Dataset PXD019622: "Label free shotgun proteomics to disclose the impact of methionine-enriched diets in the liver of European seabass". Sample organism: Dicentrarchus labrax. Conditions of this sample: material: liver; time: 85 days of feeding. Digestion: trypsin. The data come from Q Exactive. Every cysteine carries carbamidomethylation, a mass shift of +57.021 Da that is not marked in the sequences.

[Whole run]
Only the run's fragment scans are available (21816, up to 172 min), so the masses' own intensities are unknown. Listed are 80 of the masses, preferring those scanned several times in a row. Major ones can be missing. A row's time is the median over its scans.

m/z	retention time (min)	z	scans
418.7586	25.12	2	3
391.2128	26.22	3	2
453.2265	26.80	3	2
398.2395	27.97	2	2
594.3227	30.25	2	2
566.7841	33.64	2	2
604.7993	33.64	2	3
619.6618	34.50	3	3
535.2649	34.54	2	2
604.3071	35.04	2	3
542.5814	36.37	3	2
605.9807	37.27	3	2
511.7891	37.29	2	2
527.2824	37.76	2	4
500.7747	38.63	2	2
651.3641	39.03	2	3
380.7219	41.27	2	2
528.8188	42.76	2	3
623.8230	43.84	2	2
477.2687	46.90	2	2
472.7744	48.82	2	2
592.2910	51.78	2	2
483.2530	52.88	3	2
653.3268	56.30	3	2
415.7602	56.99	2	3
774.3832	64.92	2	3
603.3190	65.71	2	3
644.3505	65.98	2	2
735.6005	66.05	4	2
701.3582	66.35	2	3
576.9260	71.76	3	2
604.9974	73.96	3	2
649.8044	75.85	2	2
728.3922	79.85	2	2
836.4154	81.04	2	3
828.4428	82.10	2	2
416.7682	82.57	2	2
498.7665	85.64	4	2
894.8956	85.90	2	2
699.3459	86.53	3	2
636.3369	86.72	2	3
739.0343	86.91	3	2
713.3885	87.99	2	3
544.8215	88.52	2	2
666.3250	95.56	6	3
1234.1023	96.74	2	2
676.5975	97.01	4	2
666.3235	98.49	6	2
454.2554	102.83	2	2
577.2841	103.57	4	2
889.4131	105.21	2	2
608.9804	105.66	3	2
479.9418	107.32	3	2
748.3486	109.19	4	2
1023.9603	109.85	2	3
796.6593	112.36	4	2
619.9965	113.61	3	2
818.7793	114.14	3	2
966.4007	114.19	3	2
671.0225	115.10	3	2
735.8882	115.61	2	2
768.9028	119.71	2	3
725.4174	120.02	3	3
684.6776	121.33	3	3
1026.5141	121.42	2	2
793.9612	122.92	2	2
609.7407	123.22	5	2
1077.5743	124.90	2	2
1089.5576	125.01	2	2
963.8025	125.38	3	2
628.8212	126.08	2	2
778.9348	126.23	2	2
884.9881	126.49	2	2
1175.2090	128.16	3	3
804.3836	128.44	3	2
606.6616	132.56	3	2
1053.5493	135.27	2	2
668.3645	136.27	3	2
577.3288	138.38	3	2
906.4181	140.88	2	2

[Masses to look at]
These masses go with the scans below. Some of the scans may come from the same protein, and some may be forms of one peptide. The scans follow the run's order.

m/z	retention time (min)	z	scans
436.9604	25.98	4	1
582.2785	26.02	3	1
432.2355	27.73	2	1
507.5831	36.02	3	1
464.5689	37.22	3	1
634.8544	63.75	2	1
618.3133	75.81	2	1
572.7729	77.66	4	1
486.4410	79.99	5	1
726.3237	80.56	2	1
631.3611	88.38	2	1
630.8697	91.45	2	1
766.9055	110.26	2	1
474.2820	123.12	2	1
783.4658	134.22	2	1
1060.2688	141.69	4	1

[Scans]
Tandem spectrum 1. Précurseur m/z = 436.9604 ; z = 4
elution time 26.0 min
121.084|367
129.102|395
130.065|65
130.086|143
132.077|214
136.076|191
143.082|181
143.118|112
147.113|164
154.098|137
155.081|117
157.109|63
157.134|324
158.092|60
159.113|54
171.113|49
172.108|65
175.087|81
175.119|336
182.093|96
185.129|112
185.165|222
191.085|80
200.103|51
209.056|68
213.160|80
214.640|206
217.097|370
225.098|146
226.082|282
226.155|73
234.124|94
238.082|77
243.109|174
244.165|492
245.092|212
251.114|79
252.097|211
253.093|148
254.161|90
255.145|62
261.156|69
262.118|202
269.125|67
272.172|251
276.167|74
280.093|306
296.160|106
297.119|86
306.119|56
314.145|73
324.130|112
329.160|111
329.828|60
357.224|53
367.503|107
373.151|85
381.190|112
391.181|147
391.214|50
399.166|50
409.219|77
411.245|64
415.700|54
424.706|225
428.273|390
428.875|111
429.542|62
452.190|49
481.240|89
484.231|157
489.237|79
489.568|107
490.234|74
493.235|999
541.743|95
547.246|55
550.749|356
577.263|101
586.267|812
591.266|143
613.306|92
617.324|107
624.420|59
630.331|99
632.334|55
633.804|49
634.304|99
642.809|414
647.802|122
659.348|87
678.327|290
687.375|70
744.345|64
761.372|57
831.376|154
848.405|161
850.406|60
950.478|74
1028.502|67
Proposed peptide: FNQALADHSMSDRPR (very high)
Fragment assignments:
- 175.119: y1
- 272.172: y2
- 428.273: y3
- 214.640: y3++
- 630.331: y5
- 761.372: y6
- 381.190: y6++
- 848.405: y7
- 424.706: y7++
- 493.235: y8++
- 329.160: y8+++
- 550.749: y9++
- 367.503: y9+++
- 586.267: y10++
- 391.181: y10+++
- 642.809: y11++
- 428.875: y11+++
- 678.327: y12++
- 262.118: b2
- 157.109: y1-H2O
- 158.092: y1-NH3
- 254.161: y2-H2O
- 255.145: y2-NH3
- 411.245: y3-NH3
- 613.306: y5-NH3
- 744.345: y6-NH3
- 831.376: y7-NH3
- 415.700: y7-H2O++
- 484.231: y8-H2O++
- 541.743: y9-H2O++
- 577.263: y10-H2O++
- 633.804: y11-H2O++
- 245.092: b2-NH3
- 373.151: b3-NH3
- 234.124: a2
- 157.134: internal AL-CO
- 172.108: internal QA-CO
- 185.129: internal AL
- 200.103: internal QA
- 225.098: internal HS
- 243.109: internal NQ
- 253.093: internal DH
- 314.145: internal NQA
- 324.130: internal ADH

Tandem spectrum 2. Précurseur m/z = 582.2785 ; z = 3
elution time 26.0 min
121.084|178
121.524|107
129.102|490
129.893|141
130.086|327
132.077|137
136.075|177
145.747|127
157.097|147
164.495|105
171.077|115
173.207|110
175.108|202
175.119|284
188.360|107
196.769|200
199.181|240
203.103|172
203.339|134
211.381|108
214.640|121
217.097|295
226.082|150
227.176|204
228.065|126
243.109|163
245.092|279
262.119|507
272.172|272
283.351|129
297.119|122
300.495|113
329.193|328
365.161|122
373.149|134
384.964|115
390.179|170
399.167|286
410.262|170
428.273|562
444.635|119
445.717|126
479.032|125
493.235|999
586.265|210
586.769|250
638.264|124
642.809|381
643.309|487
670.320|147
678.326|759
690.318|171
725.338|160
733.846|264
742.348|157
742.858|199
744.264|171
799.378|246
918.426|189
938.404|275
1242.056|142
Same neutral mass as scan 1, in a different charge state and at about the same time. The peaks in common include that scan's y1, y2, y3, y3++, y8++, y10++, y11++ and y12++.
Proposed peptide: FNQALADHSMSDRPR (very high)
Fragment assignments:
- 175.119: y1
- 272.172: y2
- 428.273: y3
- 214.640: y3++
- 493.235: y8++
- 586.265: y10++
- 642.809: y11++
- 678.326: y12++
- 799.378: y14++
- 262.119: b2
- 390.179: b3
- 410.262: y3-H2O
- 733.846: y13-NH3++
- 245.092: b2-NH3
- 373.149: b3-NH3
- 586.769: y10++ M+1
- 643.309: y11++ M+1

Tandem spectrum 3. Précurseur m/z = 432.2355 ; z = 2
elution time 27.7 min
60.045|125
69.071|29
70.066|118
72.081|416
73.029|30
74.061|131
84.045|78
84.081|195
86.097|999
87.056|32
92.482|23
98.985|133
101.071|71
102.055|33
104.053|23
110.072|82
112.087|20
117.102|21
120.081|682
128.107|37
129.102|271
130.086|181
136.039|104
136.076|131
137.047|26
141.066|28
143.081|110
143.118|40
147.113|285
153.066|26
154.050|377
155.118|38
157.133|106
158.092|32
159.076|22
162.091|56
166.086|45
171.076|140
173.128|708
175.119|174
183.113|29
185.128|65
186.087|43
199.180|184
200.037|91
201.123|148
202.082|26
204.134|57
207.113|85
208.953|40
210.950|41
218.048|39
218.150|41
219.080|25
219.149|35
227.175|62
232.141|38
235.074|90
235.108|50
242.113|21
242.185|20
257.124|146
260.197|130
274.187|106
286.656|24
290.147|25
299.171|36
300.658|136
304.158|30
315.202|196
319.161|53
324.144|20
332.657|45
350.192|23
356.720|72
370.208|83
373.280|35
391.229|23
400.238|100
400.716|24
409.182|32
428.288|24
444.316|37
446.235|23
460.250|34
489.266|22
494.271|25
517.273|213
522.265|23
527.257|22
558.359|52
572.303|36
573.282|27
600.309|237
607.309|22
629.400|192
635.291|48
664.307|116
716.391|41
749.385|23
Proposed peptide: SM(ox)ANALLK (very high)
Fragment assignments:
- 147.113: y1
- 260.197: y2
- 373.280: y3
- 444.316: y4
- 558.359: y5
- 629.400: y6
- 315.202: y6++
- 235.074: b2
- 129.102: y1-H2O
- 130.086: y1-NH3
- 242.185: y2-H2O
- 171.076: b2-CH4SO
- 242.113: b3-CH4SO
- 60.045: a1
- 400.238: prec-CH4SO++
- 257.124: internal ANA
- 299.171: internal NAL
- 370.208: internal ANAL
- 84.081: imm. K-NH3
- 86.097: imm. L/I
- 87.056: imm. N
- 104.053: imm. M

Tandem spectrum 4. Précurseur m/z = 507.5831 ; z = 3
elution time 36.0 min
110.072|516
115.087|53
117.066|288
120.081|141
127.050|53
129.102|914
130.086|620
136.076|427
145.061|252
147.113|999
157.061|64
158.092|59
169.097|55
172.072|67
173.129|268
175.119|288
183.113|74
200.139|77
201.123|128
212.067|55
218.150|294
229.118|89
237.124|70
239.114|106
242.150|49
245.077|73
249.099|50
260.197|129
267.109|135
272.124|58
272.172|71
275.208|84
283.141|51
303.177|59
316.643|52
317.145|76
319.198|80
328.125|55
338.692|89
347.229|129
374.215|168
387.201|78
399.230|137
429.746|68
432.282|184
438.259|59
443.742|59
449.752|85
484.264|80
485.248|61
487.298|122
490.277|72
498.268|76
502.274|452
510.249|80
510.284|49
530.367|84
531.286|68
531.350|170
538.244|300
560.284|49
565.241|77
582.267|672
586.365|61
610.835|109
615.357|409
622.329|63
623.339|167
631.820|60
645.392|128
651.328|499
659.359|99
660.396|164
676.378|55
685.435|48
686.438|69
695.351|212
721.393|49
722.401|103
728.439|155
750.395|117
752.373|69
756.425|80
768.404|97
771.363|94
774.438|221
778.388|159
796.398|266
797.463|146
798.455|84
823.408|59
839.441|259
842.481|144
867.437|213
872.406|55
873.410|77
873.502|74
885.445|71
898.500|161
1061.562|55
Proposed peptide: SGNNSYTHEALSLK (very high)
Fragment assignments:
- 147.113: y1
- 260.197: y2
- 347.229: y3
- 531.350: y5
- 660.396: y6
- 399.230: y7++
- 898.500: y8
- 449.752: y8++
- 1061.562: y9
- 531.286: y9++
- 631.820: y11++
- 145.061: b2
- 129.102: y1-H2O
- 130.086: y1-NH3
- 127.050: b2-H2O
- 117.066: a2
- 110.072: imm. H
- 136.076: imm. Y

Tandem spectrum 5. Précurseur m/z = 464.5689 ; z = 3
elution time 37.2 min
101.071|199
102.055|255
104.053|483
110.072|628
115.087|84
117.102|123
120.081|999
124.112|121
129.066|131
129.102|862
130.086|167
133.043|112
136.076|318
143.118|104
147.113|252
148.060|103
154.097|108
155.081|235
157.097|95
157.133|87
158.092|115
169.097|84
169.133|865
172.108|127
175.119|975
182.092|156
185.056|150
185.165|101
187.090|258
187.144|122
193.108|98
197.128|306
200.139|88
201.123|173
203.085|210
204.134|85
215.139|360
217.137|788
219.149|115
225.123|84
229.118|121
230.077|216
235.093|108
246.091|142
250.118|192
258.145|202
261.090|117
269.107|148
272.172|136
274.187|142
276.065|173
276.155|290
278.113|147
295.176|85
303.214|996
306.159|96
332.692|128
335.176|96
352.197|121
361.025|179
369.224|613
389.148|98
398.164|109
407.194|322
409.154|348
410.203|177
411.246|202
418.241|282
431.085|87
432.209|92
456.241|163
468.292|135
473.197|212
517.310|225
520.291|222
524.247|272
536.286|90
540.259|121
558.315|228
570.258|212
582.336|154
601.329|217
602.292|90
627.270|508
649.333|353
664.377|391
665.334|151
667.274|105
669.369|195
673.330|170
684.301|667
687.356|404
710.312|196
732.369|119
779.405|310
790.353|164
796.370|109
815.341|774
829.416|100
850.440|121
Proposed peptide: QAIDNADFVDKR (very high)
Fragment assignments:
- 175.119: y1
- 303.214: y2
- 418.241: y3
- 517.310: y4
- 664.377: y5
- 332.692: y5++
- 779.405: y6
- 850.440: y7
- 540.259: y9++
- 158.092: y1-NH3
- 182.092: b2-H2O
- 295.176: b3-H2O
- 410.203: b4-H2O
- 524.247: b5-H2O
- 710.312: b7-H2O
- 101.071: a1
- 172.108: a2
- 120.081: imm. F
Probably mixed in: HMFGPGPSNVPPR (3+, m/z 464.90): b2 269.107, y2 272.172, y3 369.224, y4 468.292, b4 473.197, y5 582.336, b6 627.270, y6 669.369

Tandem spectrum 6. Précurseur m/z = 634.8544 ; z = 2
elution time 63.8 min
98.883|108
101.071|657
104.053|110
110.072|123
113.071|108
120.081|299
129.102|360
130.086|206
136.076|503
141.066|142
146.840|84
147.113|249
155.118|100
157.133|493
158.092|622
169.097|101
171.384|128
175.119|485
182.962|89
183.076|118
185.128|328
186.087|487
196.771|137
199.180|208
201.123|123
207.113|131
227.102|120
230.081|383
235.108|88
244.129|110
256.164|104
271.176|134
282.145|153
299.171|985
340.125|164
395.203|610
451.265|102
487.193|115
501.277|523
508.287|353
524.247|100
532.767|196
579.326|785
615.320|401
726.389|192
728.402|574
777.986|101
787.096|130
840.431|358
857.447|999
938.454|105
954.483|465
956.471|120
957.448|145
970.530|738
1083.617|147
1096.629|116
Proposed peptide: NALIEINPQTR (very high)
Fragment assignments:
- 175.119: y1
- 501.277: y4
- 615.320: y5
- 728.402: y6
- 857.447: y7
- 970.530: y8
- 1083.617: y9
- 186.087: b2
- 299.171: b3
- 282.145: b3-NH3
- 158.092: a2
- 271.176: a3
- 157.133: internal AL-CO
- 185.128: internal AL
- 101.071: imm. Q

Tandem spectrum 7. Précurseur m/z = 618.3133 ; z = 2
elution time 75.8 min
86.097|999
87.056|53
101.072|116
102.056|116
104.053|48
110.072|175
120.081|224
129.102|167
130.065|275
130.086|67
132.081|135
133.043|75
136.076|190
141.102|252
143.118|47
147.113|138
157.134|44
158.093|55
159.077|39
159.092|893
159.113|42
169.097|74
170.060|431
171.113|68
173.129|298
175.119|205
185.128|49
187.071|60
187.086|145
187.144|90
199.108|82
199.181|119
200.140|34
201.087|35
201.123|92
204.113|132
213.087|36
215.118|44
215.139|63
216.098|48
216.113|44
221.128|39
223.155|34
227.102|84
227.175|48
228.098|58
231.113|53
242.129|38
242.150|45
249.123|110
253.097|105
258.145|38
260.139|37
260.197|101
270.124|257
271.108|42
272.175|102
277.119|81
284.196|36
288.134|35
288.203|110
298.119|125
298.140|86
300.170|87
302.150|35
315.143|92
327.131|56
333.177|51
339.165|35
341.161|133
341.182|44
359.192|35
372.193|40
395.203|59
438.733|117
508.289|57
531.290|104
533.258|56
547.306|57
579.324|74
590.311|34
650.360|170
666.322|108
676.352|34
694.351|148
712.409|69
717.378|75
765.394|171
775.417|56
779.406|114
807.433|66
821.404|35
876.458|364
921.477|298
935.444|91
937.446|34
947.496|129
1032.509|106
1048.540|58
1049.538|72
Proposed peptide: WQNLYNEIR (very high)
Fragment assignments:
- 175.119: y1
- 288.203: y2
- 531.290: y4
- 694.351: y5
- 807.433: y6
- 921.477: y7
- 1049.538: y8
- 315.143: b2
- 158.093: y1-NH3
- 339.165: y5-NH3++
- 1032.509: y8-NH3
- 298.119: b2-NH3
- 86.097: imm. L/I
- 87.056: imm. N
- 101.072: imm. Q
- 102.056: imm. E
- 136.076: imm. Y
- 159.092: imm. W
Probably mixed in: WTAPEAALYGR (2+, m/z 617.81): b2 288.134, y3 395.203, y4 508.289, y5 579.324, y6 650.360, y7 779.406, y8 876.458, y9 947.496, y10 1048.540

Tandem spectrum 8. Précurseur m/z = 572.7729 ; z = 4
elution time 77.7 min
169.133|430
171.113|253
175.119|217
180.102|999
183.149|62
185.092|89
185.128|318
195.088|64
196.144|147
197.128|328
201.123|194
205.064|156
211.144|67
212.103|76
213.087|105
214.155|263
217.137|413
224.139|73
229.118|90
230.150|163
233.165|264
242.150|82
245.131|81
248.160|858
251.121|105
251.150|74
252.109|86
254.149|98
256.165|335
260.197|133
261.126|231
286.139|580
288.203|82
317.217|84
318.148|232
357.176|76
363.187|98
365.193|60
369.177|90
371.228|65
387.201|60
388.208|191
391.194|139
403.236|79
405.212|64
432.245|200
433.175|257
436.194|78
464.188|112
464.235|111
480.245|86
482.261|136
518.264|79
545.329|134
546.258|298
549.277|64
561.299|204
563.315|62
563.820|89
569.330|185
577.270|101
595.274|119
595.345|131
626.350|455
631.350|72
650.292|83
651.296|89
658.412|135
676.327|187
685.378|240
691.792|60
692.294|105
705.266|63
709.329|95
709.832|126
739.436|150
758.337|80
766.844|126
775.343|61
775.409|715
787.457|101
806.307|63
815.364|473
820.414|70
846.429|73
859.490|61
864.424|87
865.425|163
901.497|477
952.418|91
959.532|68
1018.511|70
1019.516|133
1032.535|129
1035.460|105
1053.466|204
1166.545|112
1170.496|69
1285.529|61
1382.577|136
Proposed peptide: IM(ox)GLDLPDGGHLTHGYMTDTK (very high)
Fragment assignments:
- 248.160: y2
- 363.187: y3
- 464.235: y4
- 595.274: y5
- 758.337: y6
- 815.364: y7
- 952.418: y8
- 1053.466: y9
- 1166.545: y10
- 709.329: y13++
- 766.844: y14++
- 261.126: b2
- 318.148: b3
- 546.258: b5
- 230.150: y2-H2O
- 577.270: y5-H2O
- 1035.460: y9-H2O
- 197.128: b2-CH4SO
- 254.149: b3-CH4SO
- 482.261: b5-CH4SO
- 595.345: b6-CH4SO
- 518.264: a5
- 252.109: internal GGH
- 286.139: internal GLD
- 365.193: internal GGHL
- 433.175: internal M(ox)GLD
- 464.188: internal PDGGH
- 709.832: y13++ M+1

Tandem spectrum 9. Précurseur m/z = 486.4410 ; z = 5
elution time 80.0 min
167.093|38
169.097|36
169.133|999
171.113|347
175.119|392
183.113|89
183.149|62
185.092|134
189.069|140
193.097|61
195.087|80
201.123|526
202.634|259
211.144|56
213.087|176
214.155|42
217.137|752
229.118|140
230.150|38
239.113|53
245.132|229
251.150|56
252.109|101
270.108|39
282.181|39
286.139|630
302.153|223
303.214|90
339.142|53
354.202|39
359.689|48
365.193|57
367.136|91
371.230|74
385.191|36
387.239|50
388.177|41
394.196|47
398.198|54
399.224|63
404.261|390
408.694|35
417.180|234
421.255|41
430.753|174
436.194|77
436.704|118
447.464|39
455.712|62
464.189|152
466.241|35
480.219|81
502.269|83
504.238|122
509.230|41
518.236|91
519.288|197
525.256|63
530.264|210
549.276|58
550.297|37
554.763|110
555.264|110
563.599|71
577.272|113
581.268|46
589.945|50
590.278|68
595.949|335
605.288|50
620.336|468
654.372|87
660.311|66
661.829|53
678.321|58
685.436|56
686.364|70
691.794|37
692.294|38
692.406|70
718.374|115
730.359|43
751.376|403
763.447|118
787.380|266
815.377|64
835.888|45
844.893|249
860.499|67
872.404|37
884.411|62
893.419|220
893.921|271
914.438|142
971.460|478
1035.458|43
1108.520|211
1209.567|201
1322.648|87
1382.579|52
Proposed peptide: IMGLDLPDGGHLTHGYMTDTKR (very high)
Fragment assignments:
- 175.119: y1
- 303.214: y2
- 404.261: y3
- 202.634: y3++
- 519.288: y4
- 620.336: y5
- 751.376: y6
- 914.438: y7
- 971.460: y8
- 1108.520: y9
- 554.763: y9++
- 1209.567: y10
- 605.288: y10++
- 1322.648: y11
- 661.829: y11++
- 730.359: y12++
- 787.380: y14++
- 525.256: y14+++
- 844.893: y15++
- 563.599: y15+++
- 893.419: y16++
- 595.949: y16+++
- 245.132: b2
- 302.153: b3
- 530.264: b5
- 387.239: y3-NH3
- 835.888: y15-H2O++
- 884.411: y16-H2O++
- 217.137: a2
- 502.269: a5
- 167.093: internal GH-CO
- 171.113: internal GL
- 183.149: internal LP-CO
- 185.092: internal PD-CO
- 189.069: internal MG
- 195.087: internal GH
- 201.123: internal LD-CO
- 211.144: internal LP
- 213.087: internal PD
- 229.118: internal LD
- 230.150: internal TK
- 239.113: internal TH
- 251.150: internal HL
- 252.109: internal GGH
- 270.108: internal PDG
- 286.139: internal GLD
- 365.193: internal GGHL
- 367.136: internal DGGH
- 399.224: internal GLDL
- 417.180: internal MGLD
- 464.189: internal PDGGH
- 577.272: internal PDGGHL
- 555.264: y9++ M+1
- 893.921: y16++ M+1

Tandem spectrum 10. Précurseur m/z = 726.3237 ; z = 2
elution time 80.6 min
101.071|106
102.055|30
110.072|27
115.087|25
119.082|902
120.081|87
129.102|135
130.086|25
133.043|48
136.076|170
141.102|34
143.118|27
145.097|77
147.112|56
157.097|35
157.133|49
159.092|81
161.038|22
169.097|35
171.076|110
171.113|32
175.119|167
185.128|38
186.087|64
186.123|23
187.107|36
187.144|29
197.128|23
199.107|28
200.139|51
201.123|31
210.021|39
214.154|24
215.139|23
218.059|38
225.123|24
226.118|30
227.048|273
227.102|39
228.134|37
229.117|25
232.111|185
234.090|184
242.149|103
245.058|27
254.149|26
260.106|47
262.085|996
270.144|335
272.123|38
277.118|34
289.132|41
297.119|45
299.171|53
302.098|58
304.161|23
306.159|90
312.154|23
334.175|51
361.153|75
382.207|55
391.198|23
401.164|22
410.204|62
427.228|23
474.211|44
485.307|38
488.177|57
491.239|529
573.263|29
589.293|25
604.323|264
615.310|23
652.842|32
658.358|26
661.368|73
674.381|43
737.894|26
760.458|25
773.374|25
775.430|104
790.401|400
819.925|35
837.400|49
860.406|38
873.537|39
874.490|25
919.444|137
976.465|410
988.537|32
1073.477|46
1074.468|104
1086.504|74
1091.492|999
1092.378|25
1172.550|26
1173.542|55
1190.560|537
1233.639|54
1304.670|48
Proposed peptide: TCVN(deam)GEWIGQMR (very high)
Fragment assignments:
- 175.119: y1
- 306.159: y2
- 491.239: y4
- 604.323: y5
- 790.401: y6
- 919.444: y7
- 976.465: y8
- 1091.492: y9
- 1190.560: y10
- 262.085: b2
- 361.153: b3
- 289.132: y2-NH3
- 474.211: y4-NH3
- 773.374: y6-NH3
- 1073.477: y9-H2O
- 1074.468: y9-NH3
- 1172.550: y10-H2O
- 1173.542: y10-NH3
- 234.090: a2
- 143.118: internal IG-CO
- 171.113: internal IG
- 186.087: internal GQ
- 232.111: internal CV-CO
- 260.106: internal CV
- 272.123: internal VN(deam)G
- 299.171: internal IGQ
- 302.098: internal N(deam)GE
- 401.164: internal VN(deam)GE
- 488.177: internal N(deam)GEW
- 101.071: imm. Q
- 102.055: imm. E
- 133.043: imm. C(cam)
- 159.092: imm. W

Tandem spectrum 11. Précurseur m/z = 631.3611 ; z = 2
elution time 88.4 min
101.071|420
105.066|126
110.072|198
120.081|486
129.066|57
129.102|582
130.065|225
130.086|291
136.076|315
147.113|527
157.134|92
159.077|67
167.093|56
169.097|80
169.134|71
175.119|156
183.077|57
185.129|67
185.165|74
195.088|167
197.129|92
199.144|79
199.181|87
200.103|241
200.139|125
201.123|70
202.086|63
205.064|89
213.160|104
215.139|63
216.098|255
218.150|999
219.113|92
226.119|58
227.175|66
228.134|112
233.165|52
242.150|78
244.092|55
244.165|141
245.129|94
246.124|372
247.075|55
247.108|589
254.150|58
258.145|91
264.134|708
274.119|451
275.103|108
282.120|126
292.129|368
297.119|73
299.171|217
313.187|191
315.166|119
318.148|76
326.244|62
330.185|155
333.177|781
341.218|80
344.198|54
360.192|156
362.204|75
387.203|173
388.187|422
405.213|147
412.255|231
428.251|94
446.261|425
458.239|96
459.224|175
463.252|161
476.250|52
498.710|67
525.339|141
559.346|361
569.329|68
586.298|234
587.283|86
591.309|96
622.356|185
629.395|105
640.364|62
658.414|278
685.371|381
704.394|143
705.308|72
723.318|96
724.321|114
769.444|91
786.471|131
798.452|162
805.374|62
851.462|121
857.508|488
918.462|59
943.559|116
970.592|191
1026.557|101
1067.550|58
Proposed peptide: QYIAQVLLN(deam)AK (very high)
Fragment assignments:
- 147.113: y1
- 218.150: y2
- 333.177: y3
- 446.261: y4
- 559.346: y5
- 658.414: y6
- 786.471: y7
- 857.508: y8
- 970.592: y9
- 292.129: b2
- 405.213: b3
- 476.250: b4
- 129.102: y1-H2O
- 130.086: y1-NH3
- 200.139: y2-H2O
- 201.123: y2-NH3
- 315.166: y3-H2O
- 428.251: y4-H2O
- 769.444: y7-NH3
- 274.119: b2-H2O
- 275.103: b2-NH3
- 387.203: b3-H2O
- 388.187: b3-NH3
- 458.239: b4-H2O
- 459.224: b4-NH3
- 586.298: b5-H2O
- 587.283: b5-NH3
- 685.371: b6-H2O
- 798.452: b7-H2O
- 1026.557: b9-H2O
- 101.071: a1
- 264.134: a2
- 622.356: prec-H2O++
- 157.134: internal IA-CO
- 185.129: internal IA
- 185.165: internal VL-CO
- 199.181: internal LL-CO
- 200.103: internal AQ
- 213.160: internal VL
- 227.175: internal LL
- 228.134: internal QV
- 299.171: internal AQV
- 313.187: internal IAQ
- 326.244: internal VLL
- 341.218: internal QVL
- 412.255: internal IAQV
- 136.076: imm. Y

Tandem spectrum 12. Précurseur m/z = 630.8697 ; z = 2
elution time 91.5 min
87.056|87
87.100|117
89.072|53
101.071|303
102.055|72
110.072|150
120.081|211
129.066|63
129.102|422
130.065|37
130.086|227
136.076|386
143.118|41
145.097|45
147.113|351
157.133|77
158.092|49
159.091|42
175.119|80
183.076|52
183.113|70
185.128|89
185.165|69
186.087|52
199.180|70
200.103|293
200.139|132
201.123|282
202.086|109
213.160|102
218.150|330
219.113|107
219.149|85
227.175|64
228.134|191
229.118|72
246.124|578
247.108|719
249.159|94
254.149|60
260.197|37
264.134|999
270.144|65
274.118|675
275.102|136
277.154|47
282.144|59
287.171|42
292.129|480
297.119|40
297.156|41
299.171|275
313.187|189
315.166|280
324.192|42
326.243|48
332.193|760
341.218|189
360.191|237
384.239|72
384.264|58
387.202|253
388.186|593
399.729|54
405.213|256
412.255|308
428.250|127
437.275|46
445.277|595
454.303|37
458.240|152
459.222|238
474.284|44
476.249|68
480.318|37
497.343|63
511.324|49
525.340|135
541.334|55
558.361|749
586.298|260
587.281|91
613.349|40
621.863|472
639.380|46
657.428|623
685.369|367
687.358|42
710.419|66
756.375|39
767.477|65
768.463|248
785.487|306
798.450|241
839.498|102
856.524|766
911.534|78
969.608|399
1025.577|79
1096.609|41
Relative to scan 11, the neutral mass is about 0.98 Da lighter. Shared peaks include that scan's b2, b3, b4, y1 and y2. Moved by the same mass: that scan's y3 to 332.193, y4 to 445.277, y5 to 558.361, y6 to 657.428, y7 to 785.487.
Proposed peptide: QYIAQVLLNAK (very high)
Fragment assignments:
- 147.113: y1
- 218.150: y2
- 332.193: y3
- 445.277: y4
- 558.361: y5
- 657.428: y6
- 785.487: y7
- 856.524: y8
- 969.608: y9
- 292.129: b2
- 405.213: b3
- 476.249: b4
- 129.102: y1-H2O
- 130.086: y1-NH3
- 200.139: y2-H2O
- 201.123: y2-NH3
- 315.166: y3-NH3
- 428.250: y4-NH3
- 541.334: y5-NH3
- 768.463: y7-NH3
- 839.498: y8-NH3
- 274.118: b2-H2O
- 275.102: b2-NH3
- 387.202: b3-H2O
- 388.186: b3-NH3
- 458.240: b4-H2O
- 459.222: b4-NH3
- 586.298: b5-H2O
- 587.281: b5-NH3
- 685.369: b6-H2O
- 798.450: b7-H2O
- 911.534: b8-H2O
- 1025.577: b9-H2O
- 1096.609: b10-H2O
- 101.071: a1
- 264.134: a2
- 621.863: prec-H2O++
- 157.133: internal IA-CO
- 158.092: internal NA-CO
- 185.128: internal IA
- 185.165: internal VL-CO
- 186.087: internal NA
- 199.180: internal LL-CO
- 200.103: internal AQ
- 213.160: internal VL
- 227.175: internal LL
- 228.134: internal QV
- 249.159: internal YI-CO
- 277.154: internal YI
- 299.171: internal AQV
- 313.187: internal IAQ
- 326.243: internal VLL
- 341.218: internal QVL
- 412.255: internal IAQV
- 454.303: internal QVLL
- 87.056: imm. N
- 136.076: imm. Y

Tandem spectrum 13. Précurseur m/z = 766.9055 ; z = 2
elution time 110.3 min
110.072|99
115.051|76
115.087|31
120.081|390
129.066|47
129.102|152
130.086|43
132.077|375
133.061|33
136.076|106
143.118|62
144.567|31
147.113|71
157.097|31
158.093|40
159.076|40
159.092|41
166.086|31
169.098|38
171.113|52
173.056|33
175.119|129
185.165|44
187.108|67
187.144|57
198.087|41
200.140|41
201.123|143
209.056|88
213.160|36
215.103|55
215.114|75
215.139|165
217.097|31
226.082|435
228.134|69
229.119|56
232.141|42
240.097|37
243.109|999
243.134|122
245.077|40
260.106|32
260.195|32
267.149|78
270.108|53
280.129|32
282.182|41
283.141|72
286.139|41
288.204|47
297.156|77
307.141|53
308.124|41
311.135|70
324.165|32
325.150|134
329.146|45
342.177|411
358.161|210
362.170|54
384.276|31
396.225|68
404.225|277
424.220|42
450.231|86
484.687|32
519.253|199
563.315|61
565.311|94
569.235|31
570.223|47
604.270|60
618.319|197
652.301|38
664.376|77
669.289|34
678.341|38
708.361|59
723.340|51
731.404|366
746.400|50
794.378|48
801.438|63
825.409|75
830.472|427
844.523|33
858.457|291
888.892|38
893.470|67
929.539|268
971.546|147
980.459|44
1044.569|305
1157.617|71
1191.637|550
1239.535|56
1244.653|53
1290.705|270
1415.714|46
Proposed peptide: NQVFDVVLVDTAGR (very high)
Fragment assignments:
- 175.119: y1
- 232.141: y2
- 404.225: y4
- 519.253: y5
- 618.319: y6
- 731.404: y7
- 830.472: y8
- 929.539: y9
- 1044.569: y10
- 1191.637: y11
- 1290.705: y12
- 243.109: b2
- 342.177: b3
- 604.270: b5
- 158.093: y1-NH3
- 226.082: b2-NH3
- 324.165: b3-H2O
- 325.150: b3-NH3
- 215.114: a2
- 129.066: internal AG
- 185.165: internal VL-CO
- 187.108: internal DV-CO
- 200.140: internal QV-CO
- 213.160: internal VL
- 215.103: internal DV
- 228.134: internal QV
- 362.170: internal VFD
- 120.081: imm. F

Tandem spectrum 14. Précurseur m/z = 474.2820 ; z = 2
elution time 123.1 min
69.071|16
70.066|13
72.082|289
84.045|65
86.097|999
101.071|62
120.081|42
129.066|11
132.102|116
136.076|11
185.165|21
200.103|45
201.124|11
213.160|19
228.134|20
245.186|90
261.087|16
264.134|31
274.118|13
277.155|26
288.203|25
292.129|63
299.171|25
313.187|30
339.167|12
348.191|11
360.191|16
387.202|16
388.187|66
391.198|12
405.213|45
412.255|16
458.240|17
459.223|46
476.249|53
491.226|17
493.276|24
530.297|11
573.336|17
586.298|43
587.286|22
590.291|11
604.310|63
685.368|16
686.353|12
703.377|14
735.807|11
Compared with scan 12, this peptide measures about 313.18 Da lighter. Recurring here: that scan's b2, b3 and b4. Moved by the same mass: that scan's y4 to 132.102 (y1 here), y5 to 245.186 (y2 here).
Proposed peptide: QYIAQVLL (very high)
Fragment assignments:
- 132.102: y1
- 245.186: y2
- 292.129: b2
- 405.213: b3
- 476.249: b4
- 604.310: b5
- 703.377: b6
- 274.118: b2-H2O
- 387.202: b3-H2O
- 388.187: b3-NH3
- 458.240: b4-H2O
- 459.223: b4-NH3
- 586.298: b5-H2O
- 587.286: b5-NH3
- 685.368: b6-H2O
- 686.353: b6-NH3
- 101.071: a1
- 264.134: a2
- 185.165: internal VL-CO
- 200.103: internal AQ
- 213.160: internal VL
- 228.134: internal QV
- 277.155: internal YI
- 299.171: internal AQV
- 313.187: internal IAQ
- 348.191: internal YIA
- 412.255: internal IAQV
- 72.082: imm. V
- 84.045: imm. Q-NH3
- 86.097: imm. L/I
- 136.076: imm. Y

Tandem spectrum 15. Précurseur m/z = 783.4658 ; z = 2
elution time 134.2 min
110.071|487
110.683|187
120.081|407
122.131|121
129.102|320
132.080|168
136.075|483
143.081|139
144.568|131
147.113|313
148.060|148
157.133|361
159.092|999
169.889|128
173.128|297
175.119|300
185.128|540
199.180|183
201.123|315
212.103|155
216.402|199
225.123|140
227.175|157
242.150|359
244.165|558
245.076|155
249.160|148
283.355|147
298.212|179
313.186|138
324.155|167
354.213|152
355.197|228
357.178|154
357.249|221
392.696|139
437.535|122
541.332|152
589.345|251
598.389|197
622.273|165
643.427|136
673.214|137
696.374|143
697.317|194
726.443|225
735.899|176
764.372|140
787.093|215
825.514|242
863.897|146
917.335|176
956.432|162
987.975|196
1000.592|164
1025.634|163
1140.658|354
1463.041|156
Proposed peptide: LALQDSLVQILQPK (very high)
Fragment assignments:
- 147.113: y1
- 244.165: y2
- 598.389: y5
- 726.443: y6
- 825.514: y7
- 1025.634: y9
- 1140.658: y10
- 185.128: b2
- 298.212: b3
- 129.102: y1-H2O
- 354.213: y3-H2O
- 355.197: y3-NH3
- 157.133: a2
- 313.186: internal ALQ
- 357.178: internal LQD

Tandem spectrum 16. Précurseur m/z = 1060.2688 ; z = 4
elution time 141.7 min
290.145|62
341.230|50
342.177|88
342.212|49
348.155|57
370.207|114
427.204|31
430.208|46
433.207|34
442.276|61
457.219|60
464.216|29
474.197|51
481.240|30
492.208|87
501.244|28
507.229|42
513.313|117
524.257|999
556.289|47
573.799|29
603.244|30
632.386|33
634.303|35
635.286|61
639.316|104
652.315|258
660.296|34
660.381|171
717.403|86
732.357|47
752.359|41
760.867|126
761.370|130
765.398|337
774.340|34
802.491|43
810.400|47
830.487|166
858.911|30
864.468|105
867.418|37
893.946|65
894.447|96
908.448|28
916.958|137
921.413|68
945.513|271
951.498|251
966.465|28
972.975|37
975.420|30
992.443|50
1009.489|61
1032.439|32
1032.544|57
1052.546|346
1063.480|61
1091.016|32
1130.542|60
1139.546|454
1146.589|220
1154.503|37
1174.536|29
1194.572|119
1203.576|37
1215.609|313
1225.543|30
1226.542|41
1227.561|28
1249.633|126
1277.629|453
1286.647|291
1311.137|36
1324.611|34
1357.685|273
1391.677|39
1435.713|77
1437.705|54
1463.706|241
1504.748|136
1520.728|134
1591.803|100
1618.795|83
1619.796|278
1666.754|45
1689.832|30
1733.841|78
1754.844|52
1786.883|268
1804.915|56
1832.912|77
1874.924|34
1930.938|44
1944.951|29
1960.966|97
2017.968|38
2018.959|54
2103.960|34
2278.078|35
Proposed peptide: RALTAFGLDSNMWGVNVQPYSGSPANFAAYTSVLQPHDR (very high)
Fragment assignments:
- 290.145: y2
- 427.204: y3
- 524.257: y4
- 652.315: y5
- 765.398: y6
- 864.468: y7
- 951.498: y8
- 1052.546: y9
- 1215.609: y10
- 1286.647: y11
- 1357.685: y12
- 1504.748: y13
- 1618.795: y14
- 1689.832: y15
- 1786.883: y16
- 893.946: y16++
- 1930.938: y18
- 2017.968: y19
- 1009.489: y19++
- 1091.016: y20++
- 2278.078: y21
- 1139.546: y21++
- 1203.576: y22++
- 341.230: b3
- 442.276: b4
- 513.313: b5
- 660.381: b6
- 717.403: b7
- 830.487: b8
- 945.513: b9
- 1032.544: b10
- 1146.589: b11
- 573.799: b11++
- 1277.629: b12
- 639.316: b12++
- 1463.706: b13
- 732.357: b13++
- 1520.728: b14
- 760.867: b14++
- 1619.796: b15
- 810.400: b15++
- 1733.841: b16
- 867.418: b16++
- 1832.912: b17
- 916.958: b17++
- 1960.966: b18
- 507.229: y4-NH3
- 634.303: y5-H2O
- 635.286: y5-NH3
- 1130.542: y21-H2O++
- 1194.572: y22-H2O++
- 752.359: b14-NH3++
- 858.911: b16-NH3++
- 908.448: b17-NH3++
- 632.386: a6
- 802.491: a8
- 1249.633: a12
- 1435.713: a13
- 1591.803: a15
- 1804.915: a17
- 342.177: internal NVQ
- 348.155: internal PYS
- 370.207: internal GVNV
- 430.208: internal PANF
- 433.207: internal FGLD
- 457.219: internal WGVN
- 492.208: internal PYSGS
- 501.244: internal PANFA
- 761.370: b14++ M+1
- 894.447: y16++ M+1
- 2018.959: y19 M+1

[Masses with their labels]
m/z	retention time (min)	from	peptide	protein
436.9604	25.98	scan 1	FNQALADHSMSDRPR	srpra
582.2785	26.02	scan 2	FNQALADHSMSDRPR	srpra
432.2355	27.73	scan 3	SM(ox)ANALLK	glycine hydroxymethyltransferase (A0A8C4H6A7)
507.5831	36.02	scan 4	SGNNSYTHEALSLK	srpra
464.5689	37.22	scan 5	QAIDNADFVDKR	Sushi domain-containing protein (A0A8C4NNZ1)
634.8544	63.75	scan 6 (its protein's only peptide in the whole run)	NALIEINPQTR	emg1 (rests on one peptide)
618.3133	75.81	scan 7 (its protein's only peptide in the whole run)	WQNLYNEIR	ptpn2a (rests on one peptide)
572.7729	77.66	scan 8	IM(ox)GLDLPDGGHLTHGYMTDTK	glycine hydroxymethyltransferase (A0A8C4H6A7)
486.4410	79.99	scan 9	IMGLDLPDGGHLTHGYMTDTKR	glycine hydroxymethyltransferase (A0A8C4H6A7)
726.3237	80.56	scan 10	TCVN(deam)GEWIGQMR	Sushi domain-containing protein (A0A8C4NNZ1)
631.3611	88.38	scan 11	QYIAQVLLN(deam)AK	glycine hydroxymethyltransferase (A0A8C4H6A7)
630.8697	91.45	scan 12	QYIAQVLLNAK	glycine hydroxymethyltransferase (A0A8C4H6A7)
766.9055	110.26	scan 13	NQVFDVVLVDTAGR	srpra
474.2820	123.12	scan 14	QYIAQVLL	glycine hydroxymethyltransferase (A0A8C4H6A7)
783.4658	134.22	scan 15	LALQDSLVQILQPK	srpra
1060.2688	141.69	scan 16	RALTAFGLDSNMWGVNVQPYSGSPANFAAYTSVLQPHDR	glycine hydroxymethyltransferase (A0A8C4H6A7)

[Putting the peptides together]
- Scans 1, 2, 4, 13 and 15: 4 peptides of SRP receptor subunit alpha (srpra, A0A8C4EMB8). These scans cover residues 44-57, 405-418, 529-542 and 584-598 of its 656 residues.
- Scans 3, 8, 9, 11, 12, 14 and 16: 6 peptides of glycine hydroxymethyltransferase (LOC127377667, A0A8C4H6A7). These scans cover residues 121-181 and 347-365 of its 502 residues.
- Scans 5 and 10: 2 peptides of Sushi domain-containing protein (A0A8C4NNZ1). These scans cover residues 397-408 and 1052-1063 of its 1129 residues.